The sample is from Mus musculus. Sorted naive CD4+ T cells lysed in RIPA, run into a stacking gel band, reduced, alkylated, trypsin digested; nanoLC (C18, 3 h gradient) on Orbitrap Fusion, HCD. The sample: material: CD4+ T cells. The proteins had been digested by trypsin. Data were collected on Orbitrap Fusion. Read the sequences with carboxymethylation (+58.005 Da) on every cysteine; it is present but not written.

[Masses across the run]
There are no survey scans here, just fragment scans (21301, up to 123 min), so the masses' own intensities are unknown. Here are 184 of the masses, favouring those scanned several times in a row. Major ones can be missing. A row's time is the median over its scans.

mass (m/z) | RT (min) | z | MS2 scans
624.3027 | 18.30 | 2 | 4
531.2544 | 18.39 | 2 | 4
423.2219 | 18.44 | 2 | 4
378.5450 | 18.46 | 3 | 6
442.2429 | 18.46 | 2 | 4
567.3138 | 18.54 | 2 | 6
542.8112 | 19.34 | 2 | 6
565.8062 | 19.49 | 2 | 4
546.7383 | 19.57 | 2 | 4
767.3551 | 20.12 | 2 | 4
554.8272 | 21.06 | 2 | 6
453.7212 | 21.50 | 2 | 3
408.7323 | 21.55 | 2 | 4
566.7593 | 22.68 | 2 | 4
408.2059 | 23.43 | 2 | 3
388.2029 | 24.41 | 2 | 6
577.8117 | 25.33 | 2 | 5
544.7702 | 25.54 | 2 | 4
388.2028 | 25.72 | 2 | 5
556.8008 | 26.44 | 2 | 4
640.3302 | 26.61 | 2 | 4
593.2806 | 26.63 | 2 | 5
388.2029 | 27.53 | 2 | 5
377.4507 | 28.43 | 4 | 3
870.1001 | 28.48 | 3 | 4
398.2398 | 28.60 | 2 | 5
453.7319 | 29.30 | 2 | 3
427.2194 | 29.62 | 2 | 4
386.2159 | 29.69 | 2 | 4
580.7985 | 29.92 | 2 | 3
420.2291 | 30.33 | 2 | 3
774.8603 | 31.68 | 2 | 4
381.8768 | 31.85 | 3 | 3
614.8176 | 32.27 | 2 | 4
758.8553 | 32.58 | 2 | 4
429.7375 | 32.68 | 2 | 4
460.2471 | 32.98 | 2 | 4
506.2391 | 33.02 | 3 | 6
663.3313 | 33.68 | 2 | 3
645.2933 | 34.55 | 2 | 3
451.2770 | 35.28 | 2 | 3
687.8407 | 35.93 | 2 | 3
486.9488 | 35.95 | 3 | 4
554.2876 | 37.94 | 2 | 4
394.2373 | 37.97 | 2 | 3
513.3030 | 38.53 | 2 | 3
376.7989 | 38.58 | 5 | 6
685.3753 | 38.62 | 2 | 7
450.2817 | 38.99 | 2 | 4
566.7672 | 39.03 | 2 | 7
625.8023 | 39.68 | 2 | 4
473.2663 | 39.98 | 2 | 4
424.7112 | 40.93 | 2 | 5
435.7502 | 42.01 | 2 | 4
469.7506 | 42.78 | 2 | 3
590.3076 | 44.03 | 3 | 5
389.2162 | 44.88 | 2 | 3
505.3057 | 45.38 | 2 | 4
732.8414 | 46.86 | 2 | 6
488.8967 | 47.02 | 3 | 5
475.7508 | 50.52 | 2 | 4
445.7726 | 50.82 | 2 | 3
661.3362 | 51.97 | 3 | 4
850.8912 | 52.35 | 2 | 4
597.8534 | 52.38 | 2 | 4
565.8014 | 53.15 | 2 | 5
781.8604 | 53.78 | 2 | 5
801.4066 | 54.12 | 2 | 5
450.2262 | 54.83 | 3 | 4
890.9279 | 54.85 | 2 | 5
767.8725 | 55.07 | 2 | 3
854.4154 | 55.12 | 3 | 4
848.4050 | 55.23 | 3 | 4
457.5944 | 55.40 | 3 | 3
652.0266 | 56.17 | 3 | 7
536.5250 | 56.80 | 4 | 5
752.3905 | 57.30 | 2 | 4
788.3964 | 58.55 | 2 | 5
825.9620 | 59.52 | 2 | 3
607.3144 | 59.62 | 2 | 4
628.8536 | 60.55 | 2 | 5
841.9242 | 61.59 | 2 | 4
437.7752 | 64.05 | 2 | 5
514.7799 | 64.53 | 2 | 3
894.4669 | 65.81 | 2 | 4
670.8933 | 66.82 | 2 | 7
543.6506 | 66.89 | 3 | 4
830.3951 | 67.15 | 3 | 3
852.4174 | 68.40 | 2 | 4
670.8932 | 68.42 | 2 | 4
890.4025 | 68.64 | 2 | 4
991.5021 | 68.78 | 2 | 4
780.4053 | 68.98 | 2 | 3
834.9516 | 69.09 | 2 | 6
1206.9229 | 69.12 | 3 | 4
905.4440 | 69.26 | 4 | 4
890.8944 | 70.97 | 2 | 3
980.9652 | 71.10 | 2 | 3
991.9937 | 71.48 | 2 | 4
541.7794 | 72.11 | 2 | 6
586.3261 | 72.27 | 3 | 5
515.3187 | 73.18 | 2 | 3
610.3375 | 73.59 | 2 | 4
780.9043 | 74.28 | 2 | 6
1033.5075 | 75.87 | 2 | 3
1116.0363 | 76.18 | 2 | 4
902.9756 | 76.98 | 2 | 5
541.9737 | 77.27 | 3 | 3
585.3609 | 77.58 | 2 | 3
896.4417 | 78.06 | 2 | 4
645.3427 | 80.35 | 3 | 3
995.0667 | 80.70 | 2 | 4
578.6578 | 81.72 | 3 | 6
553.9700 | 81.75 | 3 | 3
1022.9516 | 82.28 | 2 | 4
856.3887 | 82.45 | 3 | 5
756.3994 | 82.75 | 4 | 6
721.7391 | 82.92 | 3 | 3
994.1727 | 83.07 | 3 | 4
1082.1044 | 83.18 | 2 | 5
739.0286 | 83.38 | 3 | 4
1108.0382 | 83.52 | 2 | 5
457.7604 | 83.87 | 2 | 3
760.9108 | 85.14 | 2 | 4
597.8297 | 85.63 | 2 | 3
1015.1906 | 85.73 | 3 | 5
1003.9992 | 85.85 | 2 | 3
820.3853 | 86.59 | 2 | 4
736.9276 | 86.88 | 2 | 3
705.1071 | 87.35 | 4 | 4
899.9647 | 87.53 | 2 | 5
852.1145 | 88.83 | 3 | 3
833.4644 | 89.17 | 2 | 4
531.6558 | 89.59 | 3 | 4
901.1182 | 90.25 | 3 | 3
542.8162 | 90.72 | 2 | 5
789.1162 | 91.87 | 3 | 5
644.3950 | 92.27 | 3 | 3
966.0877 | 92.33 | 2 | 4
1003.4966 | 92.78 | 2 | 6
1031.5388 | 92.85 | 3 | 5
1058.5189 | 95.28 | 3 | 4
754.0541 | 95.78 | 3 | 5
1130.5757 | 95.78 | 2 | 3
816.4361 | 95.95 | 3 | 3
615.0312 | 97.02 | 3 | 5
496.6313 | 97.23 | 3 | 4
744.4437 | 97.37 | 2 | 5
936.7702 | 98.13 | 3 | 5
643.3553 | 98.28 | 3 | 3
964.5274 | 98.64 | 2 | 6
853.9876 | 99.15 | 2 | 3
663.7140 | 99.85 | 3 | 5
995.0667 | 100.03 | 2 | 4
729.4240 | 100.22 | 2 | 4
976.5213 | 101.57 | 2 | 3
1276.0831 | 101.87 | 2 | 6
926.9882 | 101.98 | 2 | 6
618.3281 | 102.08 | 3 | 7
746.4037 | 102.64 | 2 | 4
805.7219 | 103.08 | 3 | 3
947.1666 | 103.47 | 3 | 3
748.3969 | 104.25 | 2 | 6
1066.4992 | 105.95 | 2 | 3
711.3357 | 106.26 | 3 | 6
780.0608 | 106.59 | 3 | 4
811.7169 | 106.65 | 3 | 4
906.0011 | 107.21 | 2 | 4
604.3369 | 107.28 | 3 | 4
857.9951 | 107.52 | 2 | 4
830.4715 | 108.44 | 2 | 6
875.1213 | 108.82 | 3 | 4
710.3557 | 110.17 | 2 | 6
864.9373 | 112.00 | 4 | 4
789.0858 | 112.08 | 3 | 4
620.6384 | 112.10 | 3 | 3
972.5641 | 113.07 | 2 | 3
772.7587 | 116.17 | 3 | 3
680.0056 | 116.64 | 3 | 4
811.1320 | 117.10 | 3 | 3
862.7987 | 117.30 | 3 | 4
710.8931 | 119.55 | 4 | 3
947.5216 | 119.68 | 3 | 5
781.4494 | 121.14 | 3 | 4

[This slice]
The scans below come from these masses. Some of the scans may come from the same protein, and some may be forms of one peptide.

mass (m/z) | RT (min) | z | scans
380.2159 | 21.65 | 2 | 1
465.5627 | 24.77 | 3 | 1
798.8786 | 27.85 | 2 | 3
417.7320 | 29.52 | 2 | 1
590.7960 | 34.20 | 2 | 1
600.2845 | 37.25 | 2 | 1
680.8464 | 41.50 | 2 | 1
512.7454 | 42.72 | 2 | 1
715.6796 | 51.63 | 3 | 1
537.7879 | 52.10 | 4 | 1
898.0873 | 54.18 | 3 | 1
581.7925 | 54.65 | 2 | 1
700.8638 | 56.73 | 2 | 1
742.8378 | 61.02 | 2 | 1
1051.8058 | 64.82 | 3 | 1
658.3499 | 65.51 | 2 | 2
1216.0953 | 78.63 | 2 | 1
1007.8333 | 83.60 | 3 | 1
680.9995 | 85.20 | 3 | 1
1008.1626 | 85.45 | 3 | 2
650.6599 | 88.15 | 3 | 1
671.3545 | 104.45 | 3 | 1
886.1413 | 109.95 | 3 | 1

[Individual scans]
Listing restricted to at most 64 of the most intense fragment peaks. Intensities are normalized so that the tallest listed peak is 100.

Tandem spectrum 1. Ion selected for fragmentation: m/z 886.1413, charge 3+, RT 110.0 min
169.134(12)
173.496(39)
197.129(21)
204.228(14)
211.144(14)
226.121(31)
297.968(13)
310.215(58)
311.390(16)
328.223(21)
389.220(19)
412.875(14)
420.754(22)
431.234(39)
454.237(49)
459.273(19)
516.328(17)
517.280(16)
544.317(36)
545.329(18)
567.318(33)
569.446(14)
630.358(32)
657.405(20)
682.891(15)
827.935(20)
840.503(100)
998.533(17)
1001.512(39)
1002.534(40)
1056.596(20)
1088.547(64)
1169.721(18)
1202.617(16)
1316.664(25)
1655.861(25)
Candidate peptides: {"LTLMPVYALPQLDLSCPLLQQNK": "90%"}
Protein: Nuclear pore membrane glycoprotein 210 (Nup210, Q9QY81)
Peaks accounted for:
169.134(12) ?
173.496(39) ?
197.129(21) b2-H2O
204.228(14) ?
211.144(14) internal-LP
226.121(31) internal-PQ
297.968(13) ?
310.215(58) b3-H2O
311.390(16) ?
328.223(21) b3
389.220(19) y3
412.875(14) ?
420.754(22) y7^2+
431.234(39) internal-PVYA
454.237(49) internal-PQLD
459.273(19) b4
516.328(17) ?
517.280(16) y4
544.317(36) internal-PVYAL
545.329(18) ?
567.318(33) internal-PQLDL
569.446(14) ?
630.358(32) y5
657.405(20) ?
682.891(15) ?
827.935(20) y14^2+
840.503(100) y7
998.533(17) ?
1001.512(39) y8
1002.534(40) ?
1056.596(20) ?
1088.547(64) y9
1169.721(18) ?
1202.617(16) ?
1316.664(25) y11
1655.861(25) ?

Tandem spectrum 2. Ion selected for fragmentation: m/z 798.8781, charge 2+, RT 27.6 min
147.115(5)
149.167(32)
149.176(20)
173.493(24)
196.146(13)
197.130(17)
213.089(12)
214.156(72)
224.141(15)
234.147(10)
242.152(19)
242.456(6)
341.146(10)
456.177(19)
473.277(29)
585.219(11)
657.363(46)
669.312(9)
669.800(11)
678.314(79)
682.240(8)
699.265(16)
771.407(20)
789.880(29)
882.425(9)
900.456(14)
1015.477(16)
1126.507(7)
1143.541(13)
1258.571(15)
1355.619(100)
Candidate peptides: {"QIPDQDENPSPAASK": "99%"}
Protein: Serine/threonine-protein kinase 10 (Stk10, O55098)
Peaks accounted for:
147.115(5) y1
149.167(32) ?
149.176(20) ?
173.493(24) ?
196.146(13) ?
197.130(17) ?
213.089(12) internal-PD
214.156(72) a2
224.141(15) b2-H2O
234.147(10) y2
242.152(19) b2
242.456(6) ?
341.146(10) internal-PDQ
456.177(19) internal-PDQD
473.277(29) y5
585.219(11) internal-PDQDE
657.363(46) y7
669.312(9) y13-H2O^2+
669.800(11) y13-NH3^2+
678.314(79) y13^2+
682.240(8) ?
699.265(16) internal-PDQDEN
771.407(20) y8
789.880(29) parent-H2O^2+
882.425(9) ?
900.456(14) y9
1015.477(16) y10
1126.507(7) y11-NH3
1143.541(13) y11
1258.571(15) y12
1355.619(100) y13

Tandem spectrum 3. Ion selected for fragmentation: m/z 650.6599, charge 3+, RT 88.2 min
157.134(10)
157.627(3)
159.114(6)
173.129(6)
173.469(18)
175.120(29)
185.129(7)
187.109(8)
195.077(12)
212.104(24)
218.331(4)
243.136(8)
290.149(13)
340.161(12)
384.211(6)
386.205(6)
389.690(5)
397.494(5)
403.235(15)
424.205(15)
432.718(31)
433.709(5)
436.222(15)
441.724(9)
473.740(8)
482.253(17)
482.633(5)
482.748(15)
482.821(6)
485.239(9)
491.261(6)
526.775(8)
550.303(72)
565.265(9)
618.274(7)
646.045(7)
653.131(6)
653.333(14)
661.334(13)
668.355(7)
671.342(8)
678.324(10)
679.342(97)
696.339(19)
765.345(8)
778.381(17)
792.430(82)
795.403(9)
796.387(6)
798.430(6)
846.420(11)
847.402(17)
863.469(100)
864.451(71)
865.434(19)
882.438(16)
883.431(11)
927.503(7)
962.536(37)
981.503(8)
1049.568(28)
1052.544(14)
Candidate peptides: {"VWASGQPSAAITTSEM[Oxidation]GLK": "45%"}
Protein: Rho GTPase-activating protein 29 (Arhgap29, Q8CGF1), if the peptide is right
Peaks accounted for:
157.134(10) ?
157.627(3) ?
159.114(6) y3^2+
173.129(6) ?
173.469(18) ?
175.120(29) ?
185.129(7) ?
187.109(8) ?
195.077(12) ?
212.104(24) ?
218.331(4) ?
243.136(8) ?
290.149(13) ?
340.161(12) ?
384.211(6) ?
386.205(6) ?
389.690(5) ?
397.494(5) ?
403.235(15) ?
424.205(15) ?
432.718(31) y8-H2O^2+
433.709(5) ?
436.222(15) ?
441.724(9) y8^2+
473.740(8) ?
482.253(17) ?
482.633(5) ?
482.748(15) ?
482.821(6) ?
485.239(9) ?
491.261(6) ?
526.775(8) ?
550.303(72) ?
565.265(9) ?
618.274(7) ?
646.045(7) ?
653.131(6) ?
653.333(14) ?
661.334(13) y13^2+
668.355(7) ?
671.342(8) ?
678.324(10) ?
679.342(97) ?
696.339(19) ?
765.345(8) ?
778.381(17) ?
792.430(82) ?
795.403(9) ?
796.387(6) ?
798.430(6) ?
846.420(11) ?
847.402(17) ?
863.469(100) ?
864.451(71) ?
865.434(19) ?
882.438(16) y8
883.431(11) ?
927.503(7) ?
962.536(37) ?
981.503(8) ?
1049.568(28) ?
1052.544(14) ?

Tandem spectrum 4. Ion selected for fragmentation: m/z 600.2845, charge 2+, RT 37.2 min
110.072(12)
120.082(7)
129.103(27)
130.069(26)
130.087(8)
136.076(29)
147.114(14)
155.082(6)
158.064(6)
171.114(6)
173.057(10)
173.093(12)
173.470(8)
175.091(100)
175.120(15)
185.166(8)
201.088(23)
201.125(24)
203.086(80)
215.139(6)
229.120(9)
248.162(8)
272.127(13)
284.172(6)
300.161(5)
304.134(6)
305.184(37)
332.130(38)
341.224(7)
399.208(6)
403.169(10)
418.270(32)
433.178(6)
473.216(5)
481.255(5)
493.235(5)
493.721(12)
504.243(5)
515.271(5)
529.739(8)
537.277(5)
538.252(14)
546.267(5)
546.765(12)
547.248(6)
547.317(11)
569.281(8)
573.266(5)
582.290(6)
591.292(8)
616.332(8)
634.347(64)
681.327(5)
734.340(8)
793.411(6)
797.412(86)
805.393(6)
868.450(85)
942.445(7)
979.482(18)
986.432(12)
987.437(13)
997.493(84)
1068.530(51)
Candidate peptides: {"MAEAYSEIGTK": "99%"}
Protein: T-cell surface glycoprotein CD3 zeta chain (Cd247, P24161)
Peaks accounted for:
110.072(12) ?
120.082(7) ?
129.103(27) y1-H2O
130.069(26) ?
130.087(8) y1-NH3
136.076(29) Imm-Y
147.114(14) y1
155.082(6) ?
158.064(6) ?
171.114(6) internal-IG
173.057(10) ?
173.093(12) internal-AE-CO
173.470(8) ?
175.091(100) a2
175.120(15) ?
185.166(8) ?
201.088(23) internal-AE
201.125(24) ?
203.086(80) b2
215.139(6) ?
229.120(9) ?
248.162(8) y2
272.127(13) internal-AEA
284.172(6) ?
300.161(5) ?
304.134(6) a3
305.184(37) y3
332.130(38) b3
341.224(7) ?
399.208(6) y7^2+
403.169(10) b4
418.270(32) y4
433.178(6) ?
473.216(5) ?
481.255(5) ?
493.235(5) internal-YSEI
493.721(12) ?
504.243(5) ?
515.271(5) ?
529.739(8) ?
537.277(5) ?
538.252(14) ?
546.267(5) ?
546.765(12) ?
547.248(6) ?
547.317(11) y5
569.281(8) ?
573.266(5) ?
582.290(6) ?
591.292(8) ?
616.332(8) y6-H2O
634.347(64) y6
681.327(5) ?
734.340(8) ?
793.411(6) ?
797.412(86) y7
805.393(6) ?
868.450(85) y8
942.445(7) ?
979.482(18) y9-H2O
986.432(12) ?
987.437(13) ?
997.493(84) y9
1068.530(51) y10

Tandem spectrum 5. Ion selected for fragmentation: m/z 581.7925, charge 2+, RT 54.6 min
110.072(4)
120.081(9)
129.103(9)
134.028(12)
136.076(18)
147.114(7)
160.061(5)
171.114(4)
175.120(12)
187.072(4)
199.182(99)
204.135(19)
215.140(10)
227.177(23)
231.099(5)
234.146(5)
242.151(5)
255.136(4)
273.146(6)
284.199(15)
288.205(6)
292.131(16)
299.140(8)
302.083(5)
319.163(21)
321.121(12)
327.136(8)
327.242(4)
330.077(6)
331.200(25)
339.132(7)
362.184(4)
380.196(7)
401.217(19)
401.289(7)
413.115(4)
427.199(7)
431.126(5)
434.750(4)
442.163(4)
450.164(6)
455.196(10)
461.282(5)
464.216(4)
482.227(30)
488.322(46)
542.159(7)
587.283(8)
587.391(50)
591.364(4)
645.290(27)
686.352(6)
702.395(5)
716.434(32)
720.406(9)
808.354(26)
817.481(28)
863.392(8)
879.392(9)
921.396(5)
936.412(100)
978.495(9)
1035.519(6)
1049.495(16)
Candidate peptides: {"LLGAYYYDGK": "99%"}
Protein: Serine/threonine-protein kinase 10 (Stk10, O55098)
Peaks accounted for:
110.072(4) ?
120.081(9) ?
129.103(9) y1-H2O
134.028(12) ?
136.076(18) Imm-Y
147.114(7) y1
160.061(5) ?
171.114(4) internal-LG
175.120(12) ?
187.072(4) ?
199.182(99) a2
204.135(19) y2
215.140(10) ?
227.177(23) b2
231.099(5) ?
234.146(5) ?
242.151(5) internal-LGA
255.136(4) ?
273.146(6) ?
284.199(15) b3
288.205(6) ?
292.131(16) internal-GAY
299.140(8) internal-YY-CO
302.083(5) ?
319.163(21) y3
321.121(12) ?
327.136(8) internal-YY
327.242(4) ?
330.077(6) ?
331.200(25) ?
339.132(7) ?
362.184(4) ?
380.196(7) ?
401.217(19) ?
401.289(7) ?
413.115(4) ?
427.199(7) ?
431.126(5) ?
434.750(4) ?
442.163(4) internal-YYD
450.164(6) ?
455.196(10) internal-GAYY
461.282(5) ?
464.216(4) y4-H2O
482.227(30) y4
488.322(46) ?
542.159(7) ?
587.283(8) ?
587.391(50) ?
591.364(4) ?
645.290(27) y5
686.352(6) ?
702.395(5) ?
716.434(32) ?
720.406(9) ?
808.354(26) y6
817.481(28) ?
863.392(8) ?
879.392(9) y7
921.396(5) ?
936.412(100) y8
978.495(9) ?
1035.519(6) ?
1049.495(16) y9
Likely co-fragmented peptide: EGCTEVSLLR (2+), giving 175.120 is y1, 187.072 is b2, 288.205 is y2, 401.289 is y3, 488.322 is y4, 587.391 is y5, 716.434 is y6, 817.481 is y7, 978.495 is y8, 1035.519 is y9

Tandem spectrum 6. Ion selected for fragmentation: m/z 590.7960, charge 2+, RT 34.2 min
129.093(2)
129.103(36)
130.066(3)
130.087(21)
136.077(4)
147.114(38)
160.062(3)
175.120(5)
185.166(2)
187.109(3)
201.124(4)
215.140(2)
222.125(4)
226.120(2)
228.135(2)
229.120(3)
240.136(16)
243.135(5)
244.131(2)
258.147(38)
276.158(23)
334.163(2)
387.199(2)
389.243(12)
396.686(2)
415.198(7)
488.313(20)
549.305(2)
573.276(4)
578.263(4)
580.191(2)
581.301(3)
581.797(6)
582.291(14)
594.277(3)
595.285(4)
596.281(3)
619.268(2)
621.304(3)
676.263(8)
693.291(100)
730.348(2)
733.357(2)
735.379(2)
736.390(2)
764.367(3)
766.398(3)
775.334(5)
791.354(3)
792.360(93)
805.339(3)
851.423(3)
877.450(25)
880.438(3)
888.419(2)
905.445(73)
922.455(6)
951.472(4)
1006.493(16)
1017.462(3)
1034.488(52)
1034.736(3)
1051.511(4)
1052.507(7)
Candidate peptides: {"REEYDVLEK": "99%"}
Protein: T-cell surface glycoprotein CD3 zeta chain (Cd247, P24161)
Peaks accounted for:
129.093(2) ?
129.103(36) y1-H2O
130.066(3) ?
130.087(21) y1-NH3
136.077(4) Imm-Y
147.114(38) y1
160.062(3) ?
175.120(5) ?
185.166(2) ?
187.109(3) ?
201.124(4) ?
215.140(2) internal-LE-CO
222.125(4) ?
226.120(2) ?
228.135(2) ?
229.120(3) ?
240.136(16) ?
243.135(5) internal-LE
244.131(2) ?
258.147(38) y2-H2O
276.158(23) y2
334.163(2) ?
387.199(2) a3
389.243(12) y3
396.686(2) b6^2+
415.198(7) b3
488.313(20) y4
549.305(2) ?
573.276(4) ?
578.263(4) b4
580.191(2) ?
581.301(3) ?
581.797(6) parent-H2O^2+
582.291(14) parent-NH3^2+
594.277(3) ?
595.285(4) ?
596.281(3) ?
619.268(2) ?
621.304(3) ?
676.263(8) b5-NH3
693.291(100) b5
730.348(2) ?
733.357(2) ?
735.379(2) ?
736.390(2) ?
764.367(3) a6
766.398(3) ?
775.334(5) b6-NH3
791.354(3) ?
792.360(93) b6
805.339(3) ?
851.423(3) ?
877.450(25) a7
880.438(3) ?
888.419(2) b7-NH3
905.445(73) b7
922.455(6) ?
951.472(4) ?
1006.493(16) a8
1017.462(3) b8-NH3
1034.488(52) b8
1034.736(3) ?
1051.511(4) ?
1052.507(7) ?

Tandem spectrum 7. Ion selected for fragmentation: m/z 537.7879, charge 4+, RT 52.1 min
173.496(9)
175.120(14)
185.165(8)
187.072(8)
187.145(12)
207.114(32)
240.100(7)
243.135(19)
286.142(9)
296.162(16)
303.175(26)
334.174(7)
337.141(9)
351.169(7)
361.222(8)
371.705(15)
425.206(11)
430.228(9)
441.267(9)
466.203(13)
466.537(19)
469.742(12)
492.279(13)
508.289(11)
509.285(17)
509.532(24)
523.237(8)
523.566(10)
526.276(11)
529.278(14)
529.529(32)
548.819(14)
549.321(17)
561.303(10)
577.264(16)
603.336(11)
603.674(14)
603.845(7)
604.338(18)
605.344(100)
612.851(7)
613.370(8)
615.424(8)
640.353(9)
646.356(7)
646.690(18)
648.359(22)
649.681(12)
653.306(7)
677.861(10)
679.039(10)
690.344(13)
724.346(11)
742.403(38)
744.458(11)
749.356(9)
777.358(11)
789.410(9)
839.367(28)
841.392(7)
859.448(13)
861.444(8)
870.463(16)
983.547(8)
Candidate peptides: {"NPETRPSAAQLLQHPFVSR": "99%"}
Protein: Serine/threonine-protein kinase 10 (Stk10, O55098)
Peaks accounted for:
173.496(9) ?
175.120(14) y1
185.165(8) ?
187.072(8) ?
187.145(12) ?
207.114(32) ?
240.100(7) ?
243.135(19) ?
286.142(9) ?
296.162(16) ?
303.175(26) y5^2+
334.174(7) ?
337.141(9) ?
351.169(7) ?
361.222(8) y3
371.705(15) y6^2+
425.206(11) ?
430.228(9) ?
441.267(9) ?
466.203(13) ?
466.537(19) ?
469.742(12) ?
492.279(13) y8^2+
508.289(11) y4
509.285(17) ?
509.532(24) ?
523.237(8) ?
523.566(10) ?
526.276(11) ?
529.278(14) ?
529.529(32) ?
548.819(14) y9^2+
549.321(17) y9^2+ iso1
561.303(10) ?
577.264(16) ?
603.336(11) y16^3+
603.674(14) y16^3+ iso1
603.845(7) y10-H2O^2+
604.338(18) y10-NH3^2+
605.344(100) y5
612.851(7) y10^2+
613.370(8) ?
615.424(8) ?
640.353(9) ?
646.356(7) y17^3+
646.690(18) ?
648.359(22) ?
649.681(12) ?
653.306(7) ?
677.861(10) ?
679.039(10) ?
690.344(13) ?
724.346(11) ?
742.403(38) y6
744.458(11) ?
749.356(9) ?
777.358(11) ?
789.410(9) ?
839.367(28) ?
841.392(7) ?
859.448(13) ?
861.444(8) ?
870.463(16) y7
983.547(8) y8

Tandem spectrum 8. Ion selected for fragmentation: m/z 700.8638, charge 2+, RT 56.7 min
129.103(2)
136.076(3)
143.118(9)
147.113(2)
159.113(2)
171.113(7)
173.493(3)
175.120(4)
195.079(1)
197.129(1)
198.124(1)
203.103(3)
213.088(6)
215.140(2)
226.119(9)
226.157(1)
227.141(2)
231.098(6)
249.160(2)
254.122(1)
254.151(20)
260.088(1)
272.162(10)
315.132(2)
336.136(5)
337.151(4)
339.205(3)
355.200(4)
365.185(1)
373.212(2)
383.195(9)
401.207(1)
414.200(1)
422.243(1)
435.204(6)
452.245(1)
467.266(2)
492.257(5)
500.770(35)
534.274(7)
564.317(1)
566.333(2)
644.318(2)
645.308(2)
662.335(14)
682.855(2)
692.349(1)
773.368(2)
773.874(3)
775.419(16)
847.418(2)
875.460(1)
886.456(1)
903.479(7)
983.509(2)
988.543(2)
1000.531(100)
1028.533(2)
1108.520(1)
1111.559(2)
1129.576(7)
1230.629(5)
Candidate peptides: {"GLTEPQIQVVCR": "99%"}
Protein: Serine/threonine-protein kinase 10 (Stk10, O55098)
Peaks accounted for:
129.103(2) ?
136.076(3) ?
143.118(9) a2
147.113(2) ?
159.113(2) ?
171.113(7) b2
173.493(3) ?
175.120(4) y1
195.079(1) ?
197.129(1) internal-LT-H2O
198.124(1) internal-PQ-CO
203.103(3) internal-TE-CO
213.088(6) internal-TE-H2O
215.140(2) internal-LT
226.119(9) internal-PQ
226.157(1) ?
227.141(2) ?
231.098(6) internal-TE
249.160(2) ?
254.122(1) ?
254.151(20) b3-H2O
260.088(1) ?
272.162(10) b3
315.132(2) ?
336.136(5) y2
337.151(4) ?
339.205(3) internal-PQI
355.200(4) ?
365.185(1) ?
373.212(2) a4
383.195(9) b4-H2O
401.207(1) b4
414.200(1) ?
422.243(1) ?
435.204(6) y3
452.245(1) y7^2+
467.266(2) internal-PQIQ
492.257(5) y8-NH3^2+
500.770(35) y8^2+
534.274(7) y4
564.317(1) ?
566.333(2) internal-PQIQV
644.318(2) ?
645.308(2) y5-NH3
662.335(14) y5
682.855(2) ?
692.349(1) parent-NH3^2+
773.368(2) ?
773.874(3) ?
775.419(16) y6
847.418(2) ?
875.460(1) ?
886.456(1) y7-NH3
903.479(7) y7
983.509(2) y8-NH3
988.543(2) ?
1000.531(100) y8
1028.533(2) ?
1108.520(1) ?
1111.559(2) y9-H2O
1129.576(7) y9
1230.629(5) y10

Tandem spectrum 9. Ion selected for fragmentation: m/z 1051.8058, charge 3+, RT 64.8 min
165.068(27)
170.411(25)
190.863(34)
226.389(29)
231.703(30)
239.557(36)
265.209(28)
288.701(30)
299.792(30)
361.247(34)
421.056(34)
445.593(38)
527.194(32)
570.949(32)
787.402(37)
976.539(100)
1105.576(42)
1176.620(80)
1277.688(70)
Candidate peptides: {"EVSENMEAEAENQAESQTAEGTVESAATIK": "60%"}
Protein: Nuclear autoantigenic sperm protein (Nasp, Q99MD9), if the peptide is right
Peaks accounted for:
165.068(27) ?
170.411(25) ?
190.863(34) ?
226.389(29) ?
231.703(30) ?
239.557(36) ?
265.209(28) ?
288.701(30) ?
299.792(30) ?
361.247(34) y3
421.056(34) ?
445.593(38) ?
527.194(32) ?
570.949(32) ?
787.402(37) ?
976.539(100) y10
1105.576(42) y11
1176.620(80) y12
1277.688(70) ?

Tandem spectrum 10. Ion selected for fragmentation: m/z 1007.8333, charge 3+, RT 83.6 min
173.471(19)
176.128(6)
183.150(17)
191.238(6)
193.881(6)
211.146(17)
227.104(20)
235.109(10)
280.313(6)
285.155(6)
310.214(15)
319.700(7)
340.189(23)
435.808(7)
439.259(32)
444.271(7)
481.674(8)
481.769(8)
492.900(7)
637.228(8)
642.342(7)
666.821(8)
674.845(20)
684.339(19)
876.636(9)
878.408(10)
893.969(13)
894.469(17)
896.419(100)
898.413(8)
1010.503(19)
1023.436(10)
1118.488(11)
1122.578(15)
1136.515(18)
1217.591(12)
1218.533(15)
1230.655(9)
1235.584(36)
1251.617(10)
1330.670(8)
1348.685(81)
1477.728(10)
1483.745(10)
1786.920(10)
Candidate peptides: {"YASICQQNGIVPIVEPEILPDGDHDLK": "90%"}
Protein: Fructose-bisphosphate aldolase A (Aldoa, P05064) (or a close relative)
Peaks accounted for:
173.471(19) ?
176.128(6) ?
183.150(17) internal-PI-CO
191.238(6) ?
193.881(6) ?
211.146(17) internal-PI
227.104(20) internal-EP
235.109(10) b2
280.313(6) ?
285.155(6) ?
310.214(15) internal-IVP
319.700(7) ?
340.189(23) internal-PEI
435.808(7) ?
439.259(32) internal-PIVE
444.271(7) ?
481.674(8) ?
481.769(8) ?
492.900(7) ?
637.228(8) internal-PDGDHD
642.342(7) ?
666.821(8) ?
674.845(20) y12^2+
684.339(19) y6
876.636(9) ?
878.408(10) y8-H2O
893.969(13) y16^2+
894.469(17) y16^2+ iso1
896.419(100) y8
898.413(8) ?
1010.503(19) ?
1023.436(10) b9
1118.488(11) b10-H2O
1122.578(15) y10
1136.515(18) b10
1217.591(12) ?
1218.533(15) ?
1230.655(9) ?
1235.584(36) b11
1251.617(10) y11
1330.670(8) y12-H2O
1348.685(81) y12
1477.728(10) y13
1483.745(10) ?
1786.920(10) y16

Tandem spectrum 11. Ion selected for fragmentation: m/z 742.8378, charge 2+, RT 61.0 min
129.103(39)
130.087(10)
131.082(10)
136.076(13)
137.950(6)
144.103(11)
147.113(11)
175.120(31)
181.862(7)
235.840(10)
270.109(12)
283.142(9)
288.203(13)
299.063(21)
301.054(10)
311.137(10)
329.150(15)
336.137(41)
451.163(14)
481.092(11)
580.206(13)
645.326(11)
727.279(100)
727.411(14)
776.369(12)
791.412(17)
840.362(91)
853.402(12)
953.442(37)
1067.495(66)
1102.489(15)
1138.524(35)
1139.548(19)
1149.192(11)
Candidate peptides: {"ASSTANLIFEDCR": "99%"}
Protein: Short-chain specific acyl-CoA dehydrogenase, mitochondrial (Acads, Q07417)
Peaks accounted for:
129.103(39) ?
130.087(10) ?
131.082(10) a2
136.076(13) ?
137.950(6) ?
144.103(11) ?
147.113(11) ?
175.120(31) y1
181.862(7) ?
235.840(10) ?
270.109(12) ?
283.142(9) ?
288.203(13) ?
299.063(21) ?
301.054(10) ?
311.137(10) ?
329.150(15) b4-H2O
336.137(41) y2
451.163(14) y3
481.092(11) ?
580.206(13) y4
645.326(11) b7
727.279(100) y5
727.411(14) ?
776.369(12) ?
791.412(17) ?
840.362(91) y6
853.402(12) ?
953.442(37) y7
1067.495(66) y8
1102.489(15) ?
1138.524(35) y9
1139.548(19) ?
1149.192(11) ?

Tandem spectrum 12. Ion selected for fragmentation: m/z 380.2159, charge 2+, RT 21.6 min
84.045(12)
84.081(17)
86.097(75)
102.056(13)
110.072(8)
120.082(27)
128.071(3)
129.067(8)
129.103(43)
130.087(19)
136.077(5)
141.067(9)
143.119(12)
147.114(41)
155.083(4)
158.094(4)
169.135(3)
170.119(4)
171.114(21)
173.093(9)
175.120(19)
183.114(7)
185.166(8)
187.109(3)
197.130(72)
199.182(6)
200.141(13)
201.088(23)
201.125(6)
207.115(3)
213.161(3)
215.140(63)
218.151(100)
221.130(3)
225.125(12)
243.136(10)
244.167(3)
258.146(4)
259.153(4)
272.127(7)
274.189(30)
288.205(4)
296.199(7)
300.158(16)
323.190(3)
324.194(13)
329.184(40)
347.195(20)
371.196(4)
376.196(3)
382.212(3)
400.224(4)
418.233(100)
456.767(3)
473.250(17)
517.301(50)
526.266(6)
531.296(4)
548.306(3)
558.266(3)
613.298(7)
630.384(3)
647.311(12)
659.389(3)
Candidate peptides: {"ELVAEAK": "98%"}
Protein: Serine/threonine-protein kinase 10 (Stk10, O55098)
Peaks accounted for:
84.045(12) Imm-E-H2O
84.081(17) Imm-K-NH3
86.097(75) Imm-L/I
102.056(13) a1
110.072(8) ?
120.082(27) ?
128.071(3) ?
129.067(8) ?
129.103(43) y1-H2O
130.087(19) y1-NH3
136.077(5) ?
141.067(9) ?
143.119(12) internal-VA-CO
147.114(41) y1
155.083(4) ?
158.094(4) ?
169.135(3) ?
170.119(4) ?
171.114(21) internal-VA
173.093(9) internal-AE-CO
175.120(19) ?
183.114(7) ?
185.166(8) internal-LV-CO
187.109(3) ?
197.130(72) ?
199.182(6) ?
200.141(13) y2-H2O
201.088(23) internal-AE
201.125(6) y2-NH3
207.115(3) ?
213.161(3) internal-LV
215.140(63) a2
218.151(100) y2
221.130(3) ?
225.125(12) b2-H2O
243.136(10) b2
244.167(3) ?
258.146(4) ?
259.153(4) y5^2+
272.127(7) internal-AEA
274.189(30) ?
288.205(4) ?
296.199(7) ?
300.158(16) internal-VAE
323.190(3) ?
324.194(13) b3-H2O
329.184(40) y3-H2O
347.195(20) y3
371.196(4) internal-VAEA
376.196(3) ?
382.212(3) ?
400.224(4) y4-H2O
418.233(100) y4
456.767(3) ?
473.250(17) ?
517.301(50) y5
526.266(6) ?
531.296(4) ?
548.306(3) ?
558.266(3) ?
613.298(7) ?
630.384(3) y6
647.311(12) ?
659.389(3) ?

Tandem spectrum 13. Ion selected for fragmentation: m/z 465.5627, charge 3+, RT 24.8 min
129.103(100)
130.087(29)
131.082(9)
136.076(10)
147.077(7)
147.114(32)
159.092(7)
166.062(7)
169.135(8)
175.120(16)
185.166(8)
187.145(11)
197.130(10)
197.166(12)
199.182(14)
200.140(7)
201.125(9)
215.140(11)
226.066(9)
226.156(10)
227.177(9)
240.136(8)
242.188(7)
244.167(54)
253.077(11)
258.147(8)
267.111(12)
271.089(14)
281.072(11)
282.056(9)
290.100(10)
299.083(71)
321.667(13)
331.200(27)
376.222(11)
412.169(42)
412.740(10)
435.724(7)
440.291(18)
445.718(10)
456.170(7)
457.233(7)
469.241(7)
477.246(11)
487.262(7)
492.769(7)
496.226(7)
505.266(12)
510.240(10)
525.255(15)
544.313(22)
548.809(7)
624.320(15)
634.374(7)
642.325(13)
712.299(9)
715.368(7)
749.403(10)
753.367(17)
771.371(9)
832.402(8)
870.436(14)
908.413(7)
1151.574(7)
Candidate peptides: {"CHLLVEHETQK": "99%"}
Protein: Serine/threonine-protein kinase 10 (Stk10, O55098) (or a close relative)
Peaks accounted for:
129.103(100) y1-H2O
130.087(29) y1-NH3
131.082(9) ?
136.076(10) ?
147.077(7) ?
147.114(32) y1
159.092(7) ?
166.062(7) ?
169.135(8) ?
175.120(16) ?
185.166(8) ?
187.145(11) ?
197.130(10) ?
197.166(12) ?
199.182(14) ?
200.140(7) ?
201.125(9) ?
215.140(11) ?
226.066(9) ?
226.156(10) ?
227.177(9) ?
240.136(8) ?
242.188(7) ?
244.167(54) ?
253.077(11) ?
258.147(8) y2-NH3
267.111(12) ?
271.089(14) a2
281.072(11) b2-H2O
282.056(9) ?
290.100(10) ?
299.083(71) b2
321.667(13) y5^2+
331.200(27) ?
376.222(11) y3
412.169(42) b3
412.740(10) ?
435.724(7) y7^2+
440.291(18) ?
445.718(10) b7^2+
456.170(7) ?
457.233(7) ?
469.241(7) ?
477.246(11) ?
487.262(7) ?
492.769(7) ?
496.226(7) ?
505.266(12) y4
510.240(10) b8^2+
525.255(15) b4
544.313(22) ?
548.809(7) y9^2+
624.320(15) b5
634.374(7) ?
642.325(13) y5
712.299(9) ?
715.368(7) ?
749.403(10) ?
753.367(17) b6
771.371(9) y6
832.402(8) ?
870.436(14) y7
908.413(7) ?
1151.574(7) ?
Likely co-fragmented peptide: KISSDLDGHPVPK (3+), giving 242.188 is b2, 244.167 is y2, 440.291 is y4, 634.374 is y6, 749.403 is y7, 1151.574 is y11

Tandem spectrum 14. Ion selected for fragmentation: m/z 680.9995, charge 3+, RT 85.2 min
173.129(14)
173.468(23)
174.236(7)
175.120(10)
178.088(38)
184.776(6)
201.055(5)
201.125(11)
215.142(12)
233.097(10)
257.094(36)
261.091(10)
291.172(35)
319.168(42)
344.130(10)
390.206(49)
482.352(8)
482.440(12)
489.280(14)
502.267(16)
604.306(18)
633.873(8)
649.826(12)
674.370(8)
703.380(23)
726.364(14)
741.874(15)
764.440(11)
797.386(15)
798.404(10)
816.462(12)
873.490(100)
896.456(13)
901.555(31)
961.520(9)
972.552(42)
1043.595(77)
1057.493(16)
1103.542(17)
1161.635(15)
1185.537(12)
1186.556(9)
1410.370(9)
Candidate peptides: {"VCNALALLQCVASHPETR": "99%"}
Protein: CCR4-NOT transcription complex subunit 9 (Cnot9, Q9JKY0)
Peaks accounted for:
173.129(14) ?
173.468(23) ?
174.236(7) ?
175.120(10) y1
178.088(38) ?
184.776(6) ?
201.055(5) ?
201.125(11) ?
215.142(12) ?
233.097(10) a2
257.094(36) ?
261.091(10) b2
291.172(35) ?
319.168(42) ?
344.130(10) ?
390.206(49) ?
482.352(8) ?
482.440(12) ?
489.280(14) ?
502.267(16) y4
604.306(18) ?
633.873(8) ?
649.826(12) ?
674.370(8) ?
703.380(23) ?
726.364(14) y6
741.874(15) y13^2+
764.440(11) ?
797.386(15) y7
798.404(10) y14^2+
816.462(12) ?
873.490(100) ?
896.456(13) y8
901.555(31) ?
961.520(9) ?
972.552(42) ?
1043.595(77) ?
1057.493(16) y9
1103.542(17) ?
1161.635(15) ?
1185.537(12) y10
1186.556(9) ?
1410.370(9) ?

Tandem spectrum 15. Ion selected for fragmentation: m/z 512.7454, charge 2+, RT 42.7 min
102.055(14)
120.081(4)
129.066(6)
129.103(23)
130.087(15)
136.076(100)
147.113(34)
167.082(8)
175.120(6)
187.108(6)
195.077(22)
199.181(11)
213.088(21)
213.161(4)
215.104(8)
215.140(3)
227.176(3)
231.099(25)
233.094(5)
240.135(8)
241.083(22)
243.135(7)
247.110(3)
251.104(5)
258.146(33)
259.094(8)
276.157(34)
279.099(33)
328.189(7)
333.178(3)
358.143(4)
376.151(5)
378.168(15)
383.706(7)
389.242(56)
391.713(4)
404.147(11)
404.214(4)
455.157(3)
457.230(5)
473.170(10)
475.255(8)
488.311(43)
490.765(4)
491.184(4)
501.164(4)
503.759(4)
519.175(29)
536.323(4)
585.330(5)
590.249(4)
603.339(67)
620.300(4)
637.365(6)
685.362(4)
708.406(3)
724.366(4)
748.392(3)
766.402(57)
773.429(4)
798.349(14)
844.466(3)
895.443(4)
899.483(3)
Against scan 6, the neutral mass is about 156.10 Da lighter. The peaks in common include scan 6's y1, y2, y3 and y4. Shifted by that mass: that scan's b3 to 259.094 (b2 here).
Candidate peptides: {"EEYDVLEK": "99%"}
Protein: T-cell surface glycoprotein CD3 zeta chain (Cd247, P24161)
Peaks accounted for:
102.055(14) a1
120.081(4) ?
129.066(6) ?
129.103(23) y1-H2O
130.087(15) y1-NH3
136.076(100) Imm-Y
147.113(34) y1
167.082(8) ?
175.120(6) ?
187.108(6) internal-DV-CO
195.077(22) ?
199.181(11) ?
213.088(21) ?
213.161(4) internal-VL
215.104(8) internal-DV
215.140(3) internal-LE-CO
227.176(3) ?
231.099(25) a2
233.094(5) ?
240.135(8) ?
241.083(22) b2-H2O
243.135(7) internal-LE
247.110(3) ?
251.104(5) internal-YD-CO
258.146(33) y2-H2O
259.094(8) b2
276.157(34) y2
279.099(33) internal-YD
328.189(7) internal-DVL
333.178(3) ?
358.143(4) ?
376.151(5) ?
378.168(15) internal-YDV
383.706(7) y6^2+
389.242(56) y3
391.713(4) ?
404.147(11) b3-H2O
404.214(4) ?
455.157(3) ?
457.230(5) internal-DVLE
473.170(10) ?
475.255(8) ?
488.311(43) y4
490.765(4) ?
491.184(4) ?
501.164(4) ?
503.759(4) ?
519.175(29) b4-H2O
536.323(4) ?
585.330(5) y5-H2O
590.249(4) ?
603.339(67) y5
620.300(4) ?
637.365(6) ?
685.362(4) ?
708.406(3) ?
724.366(4) ?
748.392(3) y6-H2O
766.402(57) y6
773.429(4) ?
798.349(14) ?
844.466(3) ?
895.443(4) y7
899.483(3) ?

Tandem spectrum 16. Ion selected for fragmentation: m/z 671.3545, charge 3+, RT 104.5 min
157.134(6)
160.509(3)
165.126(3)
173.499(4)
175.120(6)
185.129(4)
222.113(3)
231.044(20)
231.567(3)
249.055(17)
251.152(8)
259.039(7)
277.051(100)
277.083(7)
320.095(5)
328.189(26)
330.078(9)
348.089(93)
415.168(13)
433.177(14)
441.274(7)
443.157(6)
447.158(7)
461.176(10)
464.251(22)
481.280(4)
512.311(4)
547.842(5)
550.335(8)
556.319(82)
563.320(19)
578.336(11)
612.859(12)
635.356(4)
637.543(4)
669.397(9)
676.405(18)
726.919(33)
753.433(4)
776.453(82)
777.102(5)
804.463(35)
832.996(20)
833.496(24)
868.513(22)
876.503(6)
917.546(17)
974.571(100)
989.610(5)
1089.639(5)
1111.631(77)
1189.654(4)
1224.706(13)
Candidate peptides: {"CDAIVDLIHGIQIVSTTR": "99%"}
Protein: Nuclear pore membrane glycoprotein 210 (Nup210, Q9QY81)
Peaks accounted for:
157.134(6) internal-AI-CO
160.509(3) ?
165.126(3) ?
173.499(4) ?
175.120(6) y1
185.129(4) internal-AI
222.113(3) ?
231.044(20) ?
231.567(3) ?
249.055(17) a2
251.152(8) internal-IH
259.039(7) b2-H2O
277.051(100) b2
277.083(7) ?
320.095(5) a3
328.189(26) internal-IVD
330.078(9) b3-H2O
348.089(93) b3
415.168(13) ?
433.177(14) a4
441.274(7) internal-IVDL
443.157(6) ?
447.158(7) ?
461.176(10) b4
464.251(22) y4
481.280(4) ?
512.311(4) ?
547.842(5) ?
550.335(8) ?
556.319(82) y10^2+
563.320(19) y5
578.336(11) ?
612.859(12) y11^2+
635.356(4) ?
637.543(4) ?
669.397(9) y12^2+
676.405(18) y6
726.919(33) y13^2+
753.433(4) ?
776.453(82) y14^2+
777.102(5) ?
804.463(35) y7
832.996(20) y15^2+
833.496(24) y15^2+ iso1
868.513(22) y16^2+
876.503(6) ?
917.546(17) y8
974.571(100) y9
989.610(5) ?
1089.639(5) ?
1111.631(77) y10
1189.654(4) ?
1224.706(13) y11

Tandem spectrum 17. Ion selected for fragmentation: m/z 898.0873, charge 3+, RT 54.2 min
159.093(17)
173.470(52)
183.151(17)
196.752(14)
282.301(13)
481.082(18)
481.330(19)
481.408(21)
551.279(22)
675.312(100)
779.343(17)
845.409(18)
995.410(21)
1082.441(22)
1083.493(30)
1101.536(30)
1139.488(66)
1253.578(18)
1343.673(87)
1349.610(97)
Candidate peptides: {"WSSTRPEVASIEPLGSSEQQCSQK": "90%"}
Protein: Nuclear pore membrane glycoprotein 210 (Nup210, Q9QY81)
Peaks accounted for:
159.093(17) Imm-W
173.470(52) ?
183.151(17) ?
196.752(14) ?
282.301(13) ?
481.082(18) ?
481.330(19) ?
481.408(21) ?
551.279(22) b10^2+
675.312(100) y12^2+
779.343(17) y6
845.409(18) ?
995.410(21) y8
1082.441(22) y9
1083.493(30) ?
1101.536(30) b10
1139.488(66) y10
1253.578(18) y23^2+
1343.673(87) b12
1349.610(97) y12

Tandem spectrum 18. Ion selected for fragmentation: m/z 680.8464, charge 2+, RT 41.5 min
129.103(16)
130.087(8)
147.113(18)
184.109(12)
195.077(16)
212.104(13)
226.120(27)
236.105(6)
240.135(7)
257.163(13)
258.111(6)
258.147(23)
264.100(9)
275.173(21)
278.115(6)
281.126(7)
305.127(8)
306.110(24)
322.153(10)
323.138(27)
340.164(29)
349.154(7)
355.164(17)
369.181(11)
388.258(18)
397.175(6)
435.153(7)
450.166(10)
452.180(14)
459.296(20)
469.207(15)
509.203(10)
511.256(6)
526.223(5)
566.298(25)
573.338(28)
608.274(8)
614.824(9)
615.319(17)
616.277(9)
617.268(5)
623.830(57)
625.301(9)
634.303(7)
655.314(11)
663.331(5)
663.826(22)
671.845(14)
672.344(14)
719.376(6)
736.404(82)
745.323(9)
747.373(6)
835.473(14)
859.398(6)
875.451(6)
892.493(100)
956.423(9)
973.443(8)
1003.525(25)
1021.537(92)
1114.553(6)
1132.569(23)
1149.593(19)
Candidate peptides: {"NPQEGVYNALQK": "99%"}
Protein: T-cell surface glycoprotein CD3 zeta chain (Cd247, P24161)
Peaks accounted for:
129.103(16) y1-H2O
130.087(8) y1-NH3
147.113(18) y1
184.109(12) a2
195.077(16) b2-NH3
212.104(13) b2
226.120(27) internal-PQ
236.105(6) ?
240.135(7) ?
257.163(13) y2-H2O
258.111(6) internal-QE
258.147(23) y2-NH3
264.100(9) ?
275.173(21) y2
278.115(6) internal-YN
281.126(7) ?
305.127(8) ?
306.110(24) ?
322.153(10) b3-H2O
323.138(27) b3-NH3
340.164(29) b3
349.154(7) internal-YNA
355.164(17) internal-PQE
369.181(11) ?
388.258(18) y3
397.175(6) ?
435.153(7) ?
450.166(10) ?
452.180(14) b4-NH3
459.296(20) y4
469.207(15) b4
509.203(10) b5-NH3
511.256(6) internal-PQEGV
526.223(5) ?
566.298(25) y10-H2O^2+
573.338(28) y5
608.274(8) b6-NH3
614.824(9) y11-H2O^2+
615.319(17) y11-NH3^2+
616.277(9) ?
617.268(5) ?
623.830(57) y11^2+
625.301(9) b6
634.303(7) ?
655.314(11) ?
663.331(5) ?
663.826(22) ?
671.845(14) parent-H2O^2+
672.344(14) parent-NH3^2+
719.376(6) y6-NH3
736.404(82) y6
745.323(9) ?
747.373(6) ?
835.473(14) y7
859.398(6) ?
875.451(6) ?
892.493(100) y8
956.423(9) b9-NH3
973.443(8) b9
1003.525(25) y9-H2O
1021.537(92) y9
1114.553(6) ?
1132.569(23) y10-NH3
1149.593(19) y10

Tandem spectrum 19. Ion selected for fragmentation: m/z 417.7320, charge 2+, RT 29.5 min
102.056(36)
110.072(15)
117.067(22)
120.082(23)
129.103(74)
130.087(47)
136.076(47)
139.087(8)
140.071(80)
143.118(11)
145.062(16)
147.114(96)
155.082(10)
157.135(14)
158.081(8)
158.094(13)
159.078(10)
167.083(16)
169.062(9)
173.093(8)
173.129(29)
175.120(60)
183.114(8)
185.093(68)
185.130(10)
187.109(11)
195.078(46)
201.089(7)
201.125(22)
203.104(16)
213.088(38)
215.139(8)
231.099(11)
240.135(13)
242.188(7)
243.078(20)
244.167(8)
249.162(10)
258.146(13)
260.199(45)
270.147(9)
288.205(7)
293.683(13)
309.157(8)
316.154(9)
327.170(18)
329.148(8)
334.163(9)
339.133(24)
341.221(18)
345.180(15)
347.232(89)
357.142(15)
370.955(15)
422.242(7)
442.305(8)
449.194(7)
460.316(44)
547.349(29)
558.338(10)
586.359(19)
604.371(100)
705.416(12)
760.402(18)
Candidate peptides: {"ETGSLSLK": "99%"}
Protein: Serine/threonine-protein kinase 10 (Stk10, O55098)
Peaks accounted for:
102.056(36) a1
110.072(15) ?
117.067(22) internal-GS-CO
120.082(23) ?
129.103(74) y1-H2O
130.087(47) y1-NH3
136.076(47) ?
139.087(8) ?
140.071(80) ?
143.118(11) ?
145.062(16) internal-GS
147.114(96) y1
155.082(10) ?
157.135(14) ?
158.081(8) ?
158.094(13) ?
159.078(10) internal-TG
167.083(16) ?
169.062(9) ?
173.093(8) ?
173.129(29) internal-SL-CO
175.120(60) ?
183.114(8) internal-SL-H2O
185.093(68) ?
185.130(10) ?
187.109(11) ?
195.078(46) ?
201.089(7) ?
201.125(22) internal-SL
203.104(16) a2
213.088(38) b2-H2O
215.139(8) ?
231.099(11) b2
240.135(13) internal-GSL-H2O
242.188(7) y2-H2O
243.078(20) ?
244.167(8) ?
249.162(10) ?
258.146(13) internal-GSL
260.199(45) y2
270.147(9) ?
288.205(7) ?
293.683(13) y6-H2O^2+
309.157(8) ?
316.154(9) ?
327.170(18) ?
329.148(8) ?
334.163(9) ?
339.133(24) ?
341.221(18) ?
345.180(15) internal-GSLS
347.232(89) y3
357.142(15) b4-H2O
370.955(15) ?
422.242(7) ?
442.305(8) y4-H2O
449.194(7) ?
460.316(44) y4
547.349(29) y5
558.338(10) ?
586.359(19) y6-H2O
604.371(100) y6
705.416(12) y7
760.402(18) ?

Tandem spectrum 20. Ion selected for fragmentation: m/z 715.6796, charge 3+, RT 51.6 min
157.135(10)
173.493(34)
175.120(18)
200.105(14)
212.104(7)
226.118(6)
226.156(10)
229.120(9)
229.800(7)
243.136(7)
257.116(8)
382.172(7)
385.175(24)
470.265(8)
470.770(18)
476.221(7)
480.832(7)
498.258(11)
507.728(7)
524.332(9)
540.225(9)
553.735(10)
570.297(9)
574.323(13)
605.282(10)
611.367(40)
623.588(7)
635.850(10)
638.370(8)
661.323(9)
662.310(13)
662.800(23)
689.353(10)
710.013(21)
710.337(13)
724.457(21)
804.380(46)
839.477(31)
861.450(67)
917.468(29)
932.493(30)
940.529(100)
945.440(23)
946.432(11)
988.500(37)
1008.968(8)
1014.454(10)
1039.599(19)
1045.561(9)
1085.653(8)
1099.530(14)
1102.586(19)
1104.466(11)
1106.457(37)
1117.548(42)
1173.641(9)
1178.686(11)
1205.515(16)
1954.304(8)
Candidate peptides: {"KPTDGASSSNCVTDISHLVR": "99%"}
Protein: Nuclear autoantigenic sperm protein (Nasp, Q99MD9)
Peaks accounted for:
157.135(10) ?
173.493(34) ?
175.120(18) y1
200.105(14) ?
212.104(7) ?
226.118(6) ?
226.156(10) b2
229.120(9) ?
229.800(7) ?
243.136(7) ?
257.116(8) ?
382.172(7) ?
385.175(24) ?
470.265(8) ?
470.770(18) y8^2+
476.221(7) ?
480.832(7) ?
498.258(11) ?
507.728(7) ?
524.332(9) y4
540.225(9) ?
553.735(10) b11^2+
570.297(9) b6
574.323(13) ?
605.282(10) ?
611.367(40) y5
623.588(7) ?
635.850(10) ?
638.370(8) ?
661.323(9) ?
662.310(13) ?
662.800(23) ?
689.353(10) ?
710.013(21) parent-NH3^3+
710.337(13) ?
724.457(21) y6
804.380(46) ?
839.477(31) y7
861.450(67) ?
917.468(29) ?
932.493(30) ?
940.529(100) y8
945.440(23) b10
946.432(11) ?
988.500(37) ?
1008.968(8) y19^2+
1014.454(10) ?
1039.599(19) y9
1045.561(9) ?
1085.653(8) ?
1099.530(14) ?
1102.586(19) ?
1104.466(11) ?
1106.457(37) b11
1117.548(42) ?
1173.641(9) ?
1178.686(11) ?
1205.515(16) b12
1954.304(8) ?

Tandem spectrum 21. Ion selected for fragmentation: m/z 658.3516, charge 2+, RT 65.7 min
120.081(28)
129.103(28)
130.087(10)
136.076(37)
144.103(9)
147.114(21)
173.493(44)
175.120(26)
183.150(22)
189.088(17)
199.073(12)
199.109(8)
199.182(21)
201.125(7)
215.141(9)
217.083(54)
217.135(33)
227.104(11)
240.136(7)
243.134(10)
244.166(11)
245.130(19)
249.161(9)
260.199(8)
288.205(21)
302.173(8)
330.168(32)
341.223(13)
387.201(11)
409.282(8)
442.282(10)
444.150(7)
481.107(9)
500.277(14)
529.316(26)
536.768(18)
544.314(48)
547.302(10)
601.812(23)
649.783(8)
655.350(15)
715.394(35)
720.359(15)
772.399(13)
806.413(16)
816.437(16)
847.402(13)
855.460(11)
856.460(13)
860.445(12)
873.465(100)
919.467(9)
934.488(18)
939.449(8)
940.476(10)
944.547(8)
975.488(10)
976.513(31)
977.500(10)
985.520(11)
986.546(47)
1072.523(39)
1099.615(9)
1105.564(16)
Candidate peptides: {"SEILGTWSPAVR": "99%"}
Protein: PAX-interacting protein 1 (Paxip1, Q6NZQ4)
Peaks accounted for:
120.081(28) ?
129.103(28) ?
130.087(10) ?
136.076(37) ?
144.103(9) ?
147.114(21) ?
173.493(44) ?
175.120(26) y1
183.150(22) ?
189.088(17) a2
199.073(12) b2-H2O
199.109(8) ?
199.182(21) ?
201.125(7) ?
215.141(9) ?
217.083(54) b2
217.135(33) ?
227.104(11) ?
240.136(7) ?
243.134(10) ?
244.166(11) ?
245.130(19) ?
249.161(9) ?
260.199(8) ?
288.205(21) ?
302.173(8) a3
330.168(32) b3
341.223(13) ?
387.201(11) ?
409.282(8) ?
442.282(10) y4
444.150(7) ?
481.107(9) ?
500.277(14) b5
529.316(26) y5
536.768(18) ?
544.314(48) ?
547.302(10) ?
601.812(23) ?
649.783(8) ?
655.350(15) ?
715.394(35) y6
720.359(15) ?
772.399(13) ?
806.413(16) ?
816.437(16) y7
847.402(13) ?
855.460(11) y8-H2O
856.460(13) ?
860.445(12) ?
873.465(100) y8
919.467(9) ?
934.488(18) ?
939.449(8) ?
940.476(10) ?
944.547(8) ?
975.488(10) ?
976.513(31) ?
977.500(10) ?
985.520(11) ?
986.546(47) y9
1072.523(39) ?
1099.615(9) ?
1105.564(16) ?
Likely co-fragmented peptide: IPEGLFDPSNVK (2+), giving 147.114 is y1, 544.314 is y5, 806.413 is y7, 976.513 is y9, 1105.564 is y10

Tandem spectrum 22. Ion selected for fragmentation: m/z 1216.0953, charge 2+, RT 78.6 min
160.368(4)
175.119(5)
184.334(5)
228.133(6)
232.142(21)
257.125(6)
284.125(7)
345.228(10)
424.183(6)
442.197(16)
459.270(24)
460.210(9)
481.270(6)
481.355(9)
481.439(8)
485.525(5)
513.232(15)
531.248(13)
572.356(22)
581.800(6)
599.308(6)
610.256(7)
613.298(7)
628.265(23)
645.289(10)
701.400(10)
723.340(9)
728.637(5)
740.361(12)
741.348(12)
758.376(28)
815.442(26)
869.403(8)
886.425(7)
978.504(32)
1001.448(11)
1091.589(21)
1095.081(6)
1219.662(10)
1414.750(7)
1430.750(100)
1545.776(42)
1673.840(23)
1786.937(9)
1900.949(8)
Candidate peptides: {"SAETAANLQDPNQLYNELNLGR": "99%"}
Protein: T-cell surface glycoprotein CD3 zeta chain (Cd247, P24161)
Peaks accounted for:
160.368(4) ?
175.119(5) y1
184.334(5) ?
228.133(6) ?
232.142(21) y2
257.125(6) internal-AAN
284.125(7) ?
345.228(10) y3
424.183(6) ?
442.197(16) b5-H2O
459.270(24) y4
460.210(9) b5
481.270(6) ?
481.355(9) ?
481.439(8) ?
485.525(5) ?
513.232(15) b6-H2O
531.248(13) b6
572.356(22) y5
581.800(6) ?
599.308(6) ?
610.256(7) ?
613.298(7) ?
628.265(23) b7-NH3
645.289(10) b7
701.400(10) y6
723.340(9) ?
728.637(5) ?
740.361(12) b8-H2O
741.348(12) b8-NH3
758.376(28) b8
815.442(26) y7
869.403(8) b9-NH3
886.425(7) b9
978.504(32) y8
1001.448(11) b10
1091.589(21) y9
1095.081(6) ?
1219.662(10) y10
1414.750(7) ?
1430.750(100) y12
1545.776(42) y13
1673.840(23) y14
1786.937(9) y15
1900.949(8) y16

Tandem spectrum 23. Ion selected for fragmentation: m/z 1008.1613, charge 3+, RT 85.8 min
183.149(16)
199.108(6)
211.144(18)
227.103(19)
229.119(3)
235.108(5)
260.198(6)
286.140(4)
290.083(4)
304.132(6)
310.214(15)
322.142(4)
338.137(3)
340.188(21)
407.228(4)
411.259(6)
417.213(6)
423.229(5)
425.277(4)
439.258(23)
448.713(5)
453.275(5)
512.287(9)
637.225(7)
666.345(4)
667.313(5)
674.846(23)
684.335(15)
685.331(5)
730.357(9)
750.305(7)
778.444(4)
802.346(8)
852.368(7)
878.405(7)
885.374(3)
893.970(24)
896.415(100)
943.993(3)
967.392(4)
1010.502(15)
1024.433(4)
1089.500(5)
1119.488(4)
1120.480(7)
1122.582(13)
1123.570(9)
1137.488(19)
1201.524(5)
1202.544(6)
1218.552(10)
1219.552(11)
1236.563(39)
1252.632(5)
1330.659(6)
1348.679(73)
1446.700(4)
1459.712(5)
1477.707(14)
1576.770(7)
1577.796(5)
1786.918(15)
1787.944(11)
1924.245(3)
Relative to scan 10, this peptide measures about 0.98 Da heavier. Recurring here: scan 10's y6, y8, y10, y12, y12^2+, y13, y16 and y16^2+. Shifted by that mass: scan 10's b10 to 1137.488, b11 to 1236.563.
Candidate peptides: {"YASICQQN[Deamidated]GIVPIVEPEILPDGDHDLK": "98%"}
Protein: Fructose-bisphosphate aldolase A (Aldoa, P05064) (or a close relative)
Peaks accounted for:
183.149(16) internal-PI-CO
199.108(6) internal-EP-CO
211.144(18) internal-PI
227.103(19) internal-EP
229.119(3) internal-VE
235.108(5) b2
260.198(6) y2
286.140(4) internal-N[Deamidated]GI
290.083(4) internal-CQ
304.132(6) b3-H2O
310.214(15) internal-IVP
322.142(4) b3
338.137(3) ?
340.188(21) internal-PEI
407.228(4) ?
411.259(6) ?
417.213(6) b4-H2O
423.229(5) ?
425.277(4) ?
439.258(23) internal-PIVE
448.713(5) y8^2+
453.275(5) internal-PEIL
512.287(9) y4
637.225(7) internal-PDGDHD
666.345(4) ?
667.313(5) y6-NH3
674.846(23) y12^2+
684.335(15) y6
685.331(5) ?
730.357(9) y13-H2O^2+
750.305(7) ?
778.444(4) ?
802.346(8) ?
852.368(7) b7
878.405(7) y8-H2O
885.374(3) ?
893.970(24) y16^2+
896.415(100) y8
943.993(3) ?
967.392(4) b8
1010.502(15) ?
1024.433(4) ?
1089.500(5) ?
1119.488(4) b10-H2O
1120.480(7) b10-NH3
1122.582(13) y10
1123.570(9) ?
1137.488(19) b10
1201.524(5) ?
1202.544(6) ?
1218.552(10) b11-H2O
1219.552(11) b11-NH3
1236.563(39) b11
1252.632(5) ?
1330.659(6) y12-H2O
1348.679(73) y12
1446.700(4) b13
1459.712(5) y13-H2O
1477.707(14) y13
1576.770(7) ?
1577.796(5) ?
1786.918(15) y16
1787.944(11) ?
1924.245(3) ?

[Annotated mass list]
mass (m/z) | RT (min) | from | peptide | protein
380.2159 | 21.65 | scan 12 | ELVAEAK | Stk10
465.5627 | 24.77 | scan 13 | CHLLVEHETQK | Stk10 (or a close relative)
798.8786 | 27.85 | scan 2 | QIPDQDENPSPAASK | Stk10
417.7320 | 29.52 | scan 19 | ETGSLSLK | Stk10
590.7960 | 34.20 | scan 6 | REEYDVLEK | Cd247
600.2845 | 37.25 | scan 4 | MAEAYSEIGTK | Cd247
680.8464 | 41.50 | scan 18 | NPQEGVYNALQK | Cd247
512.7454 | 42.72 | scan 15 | EEYDVLEK | Cd247
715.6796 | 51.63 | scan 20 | KPTDGASSSNCVTDISHLVR | Nasp
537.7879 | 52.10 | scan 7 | NPETRPSAAQLLQHPFVSR | Stk10
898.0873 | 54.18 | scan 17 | WSSTRPEVASIEPLGSSEQQCSQK | Nup210
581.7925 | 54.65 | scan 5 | LLGAYYYDGK | Stk10
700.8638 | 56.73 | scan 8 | GLTEPQIQVVCR | Stk10
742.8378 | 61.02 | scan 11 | ASSTANLIFEDCR | Acads
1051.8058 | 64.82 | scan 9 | EVSENMEAEAENQAESQTAEGTVESAATIK (uncertain) | Nasp, if the peptide is right
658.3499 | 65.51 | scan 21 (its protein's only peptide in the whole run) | SEILGTWSPAVR | Paxip1 (rests on one peptide)
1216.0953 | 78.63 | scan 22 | SAETAANLQDPNQLYNELNLGR | Cd247
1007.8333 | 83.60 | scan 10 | YASICQQNGIVPIVEPEILPDGDHDLK | Aldoa (or a close relative)
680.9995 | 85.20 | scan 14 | VCNALALLQCVASHPETR | Cnot9
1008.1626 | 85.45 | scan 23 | YASICQQN[Deamidated]GIVPIVEPEILPDGDHDLK | Aldoa (or a close relative)
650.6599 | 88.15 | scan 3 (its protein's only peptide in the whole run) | VWASGQPSAAITTSEM[Oxidation]GLK (only a guess) | Arhgap29, if the peptide is right (rests on one peptide)
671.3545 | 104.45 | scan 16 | CDAIVDLIHGIQIVSTTR | Nup210
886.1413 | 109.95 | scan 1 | LTLMPVYALPQLDLSCPLLQQNK | Nup210

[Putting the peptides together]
- Scans 1, 16 and 17: 3 peptides of Nuclear pore membrane glycoprotein 210 (Nup210, Q9QY81). These scans cover residues 56-79, 109-126 and 752-774 of its 1886 residues.
- Scans 2, 5, 7, 8, 12, 13 and 19: 7 peptides of Serine/threonine-protein kinase 10 (Stk10, O55098). These scans cover residues 96-105, 128-139, 278-296, 305-311, 428-442, 510-517 and 887-897 of its 966 residues. 1 of the peptides could also come from a close relative.
- Scans 4, 6, 15, 18 and 22: 5 peptides of T-cell surface glycoprotein CD3 zeta chain (Cd247, P24161). These scans cover residues 58-88, 105-116 and 119-129 of its 164 residues.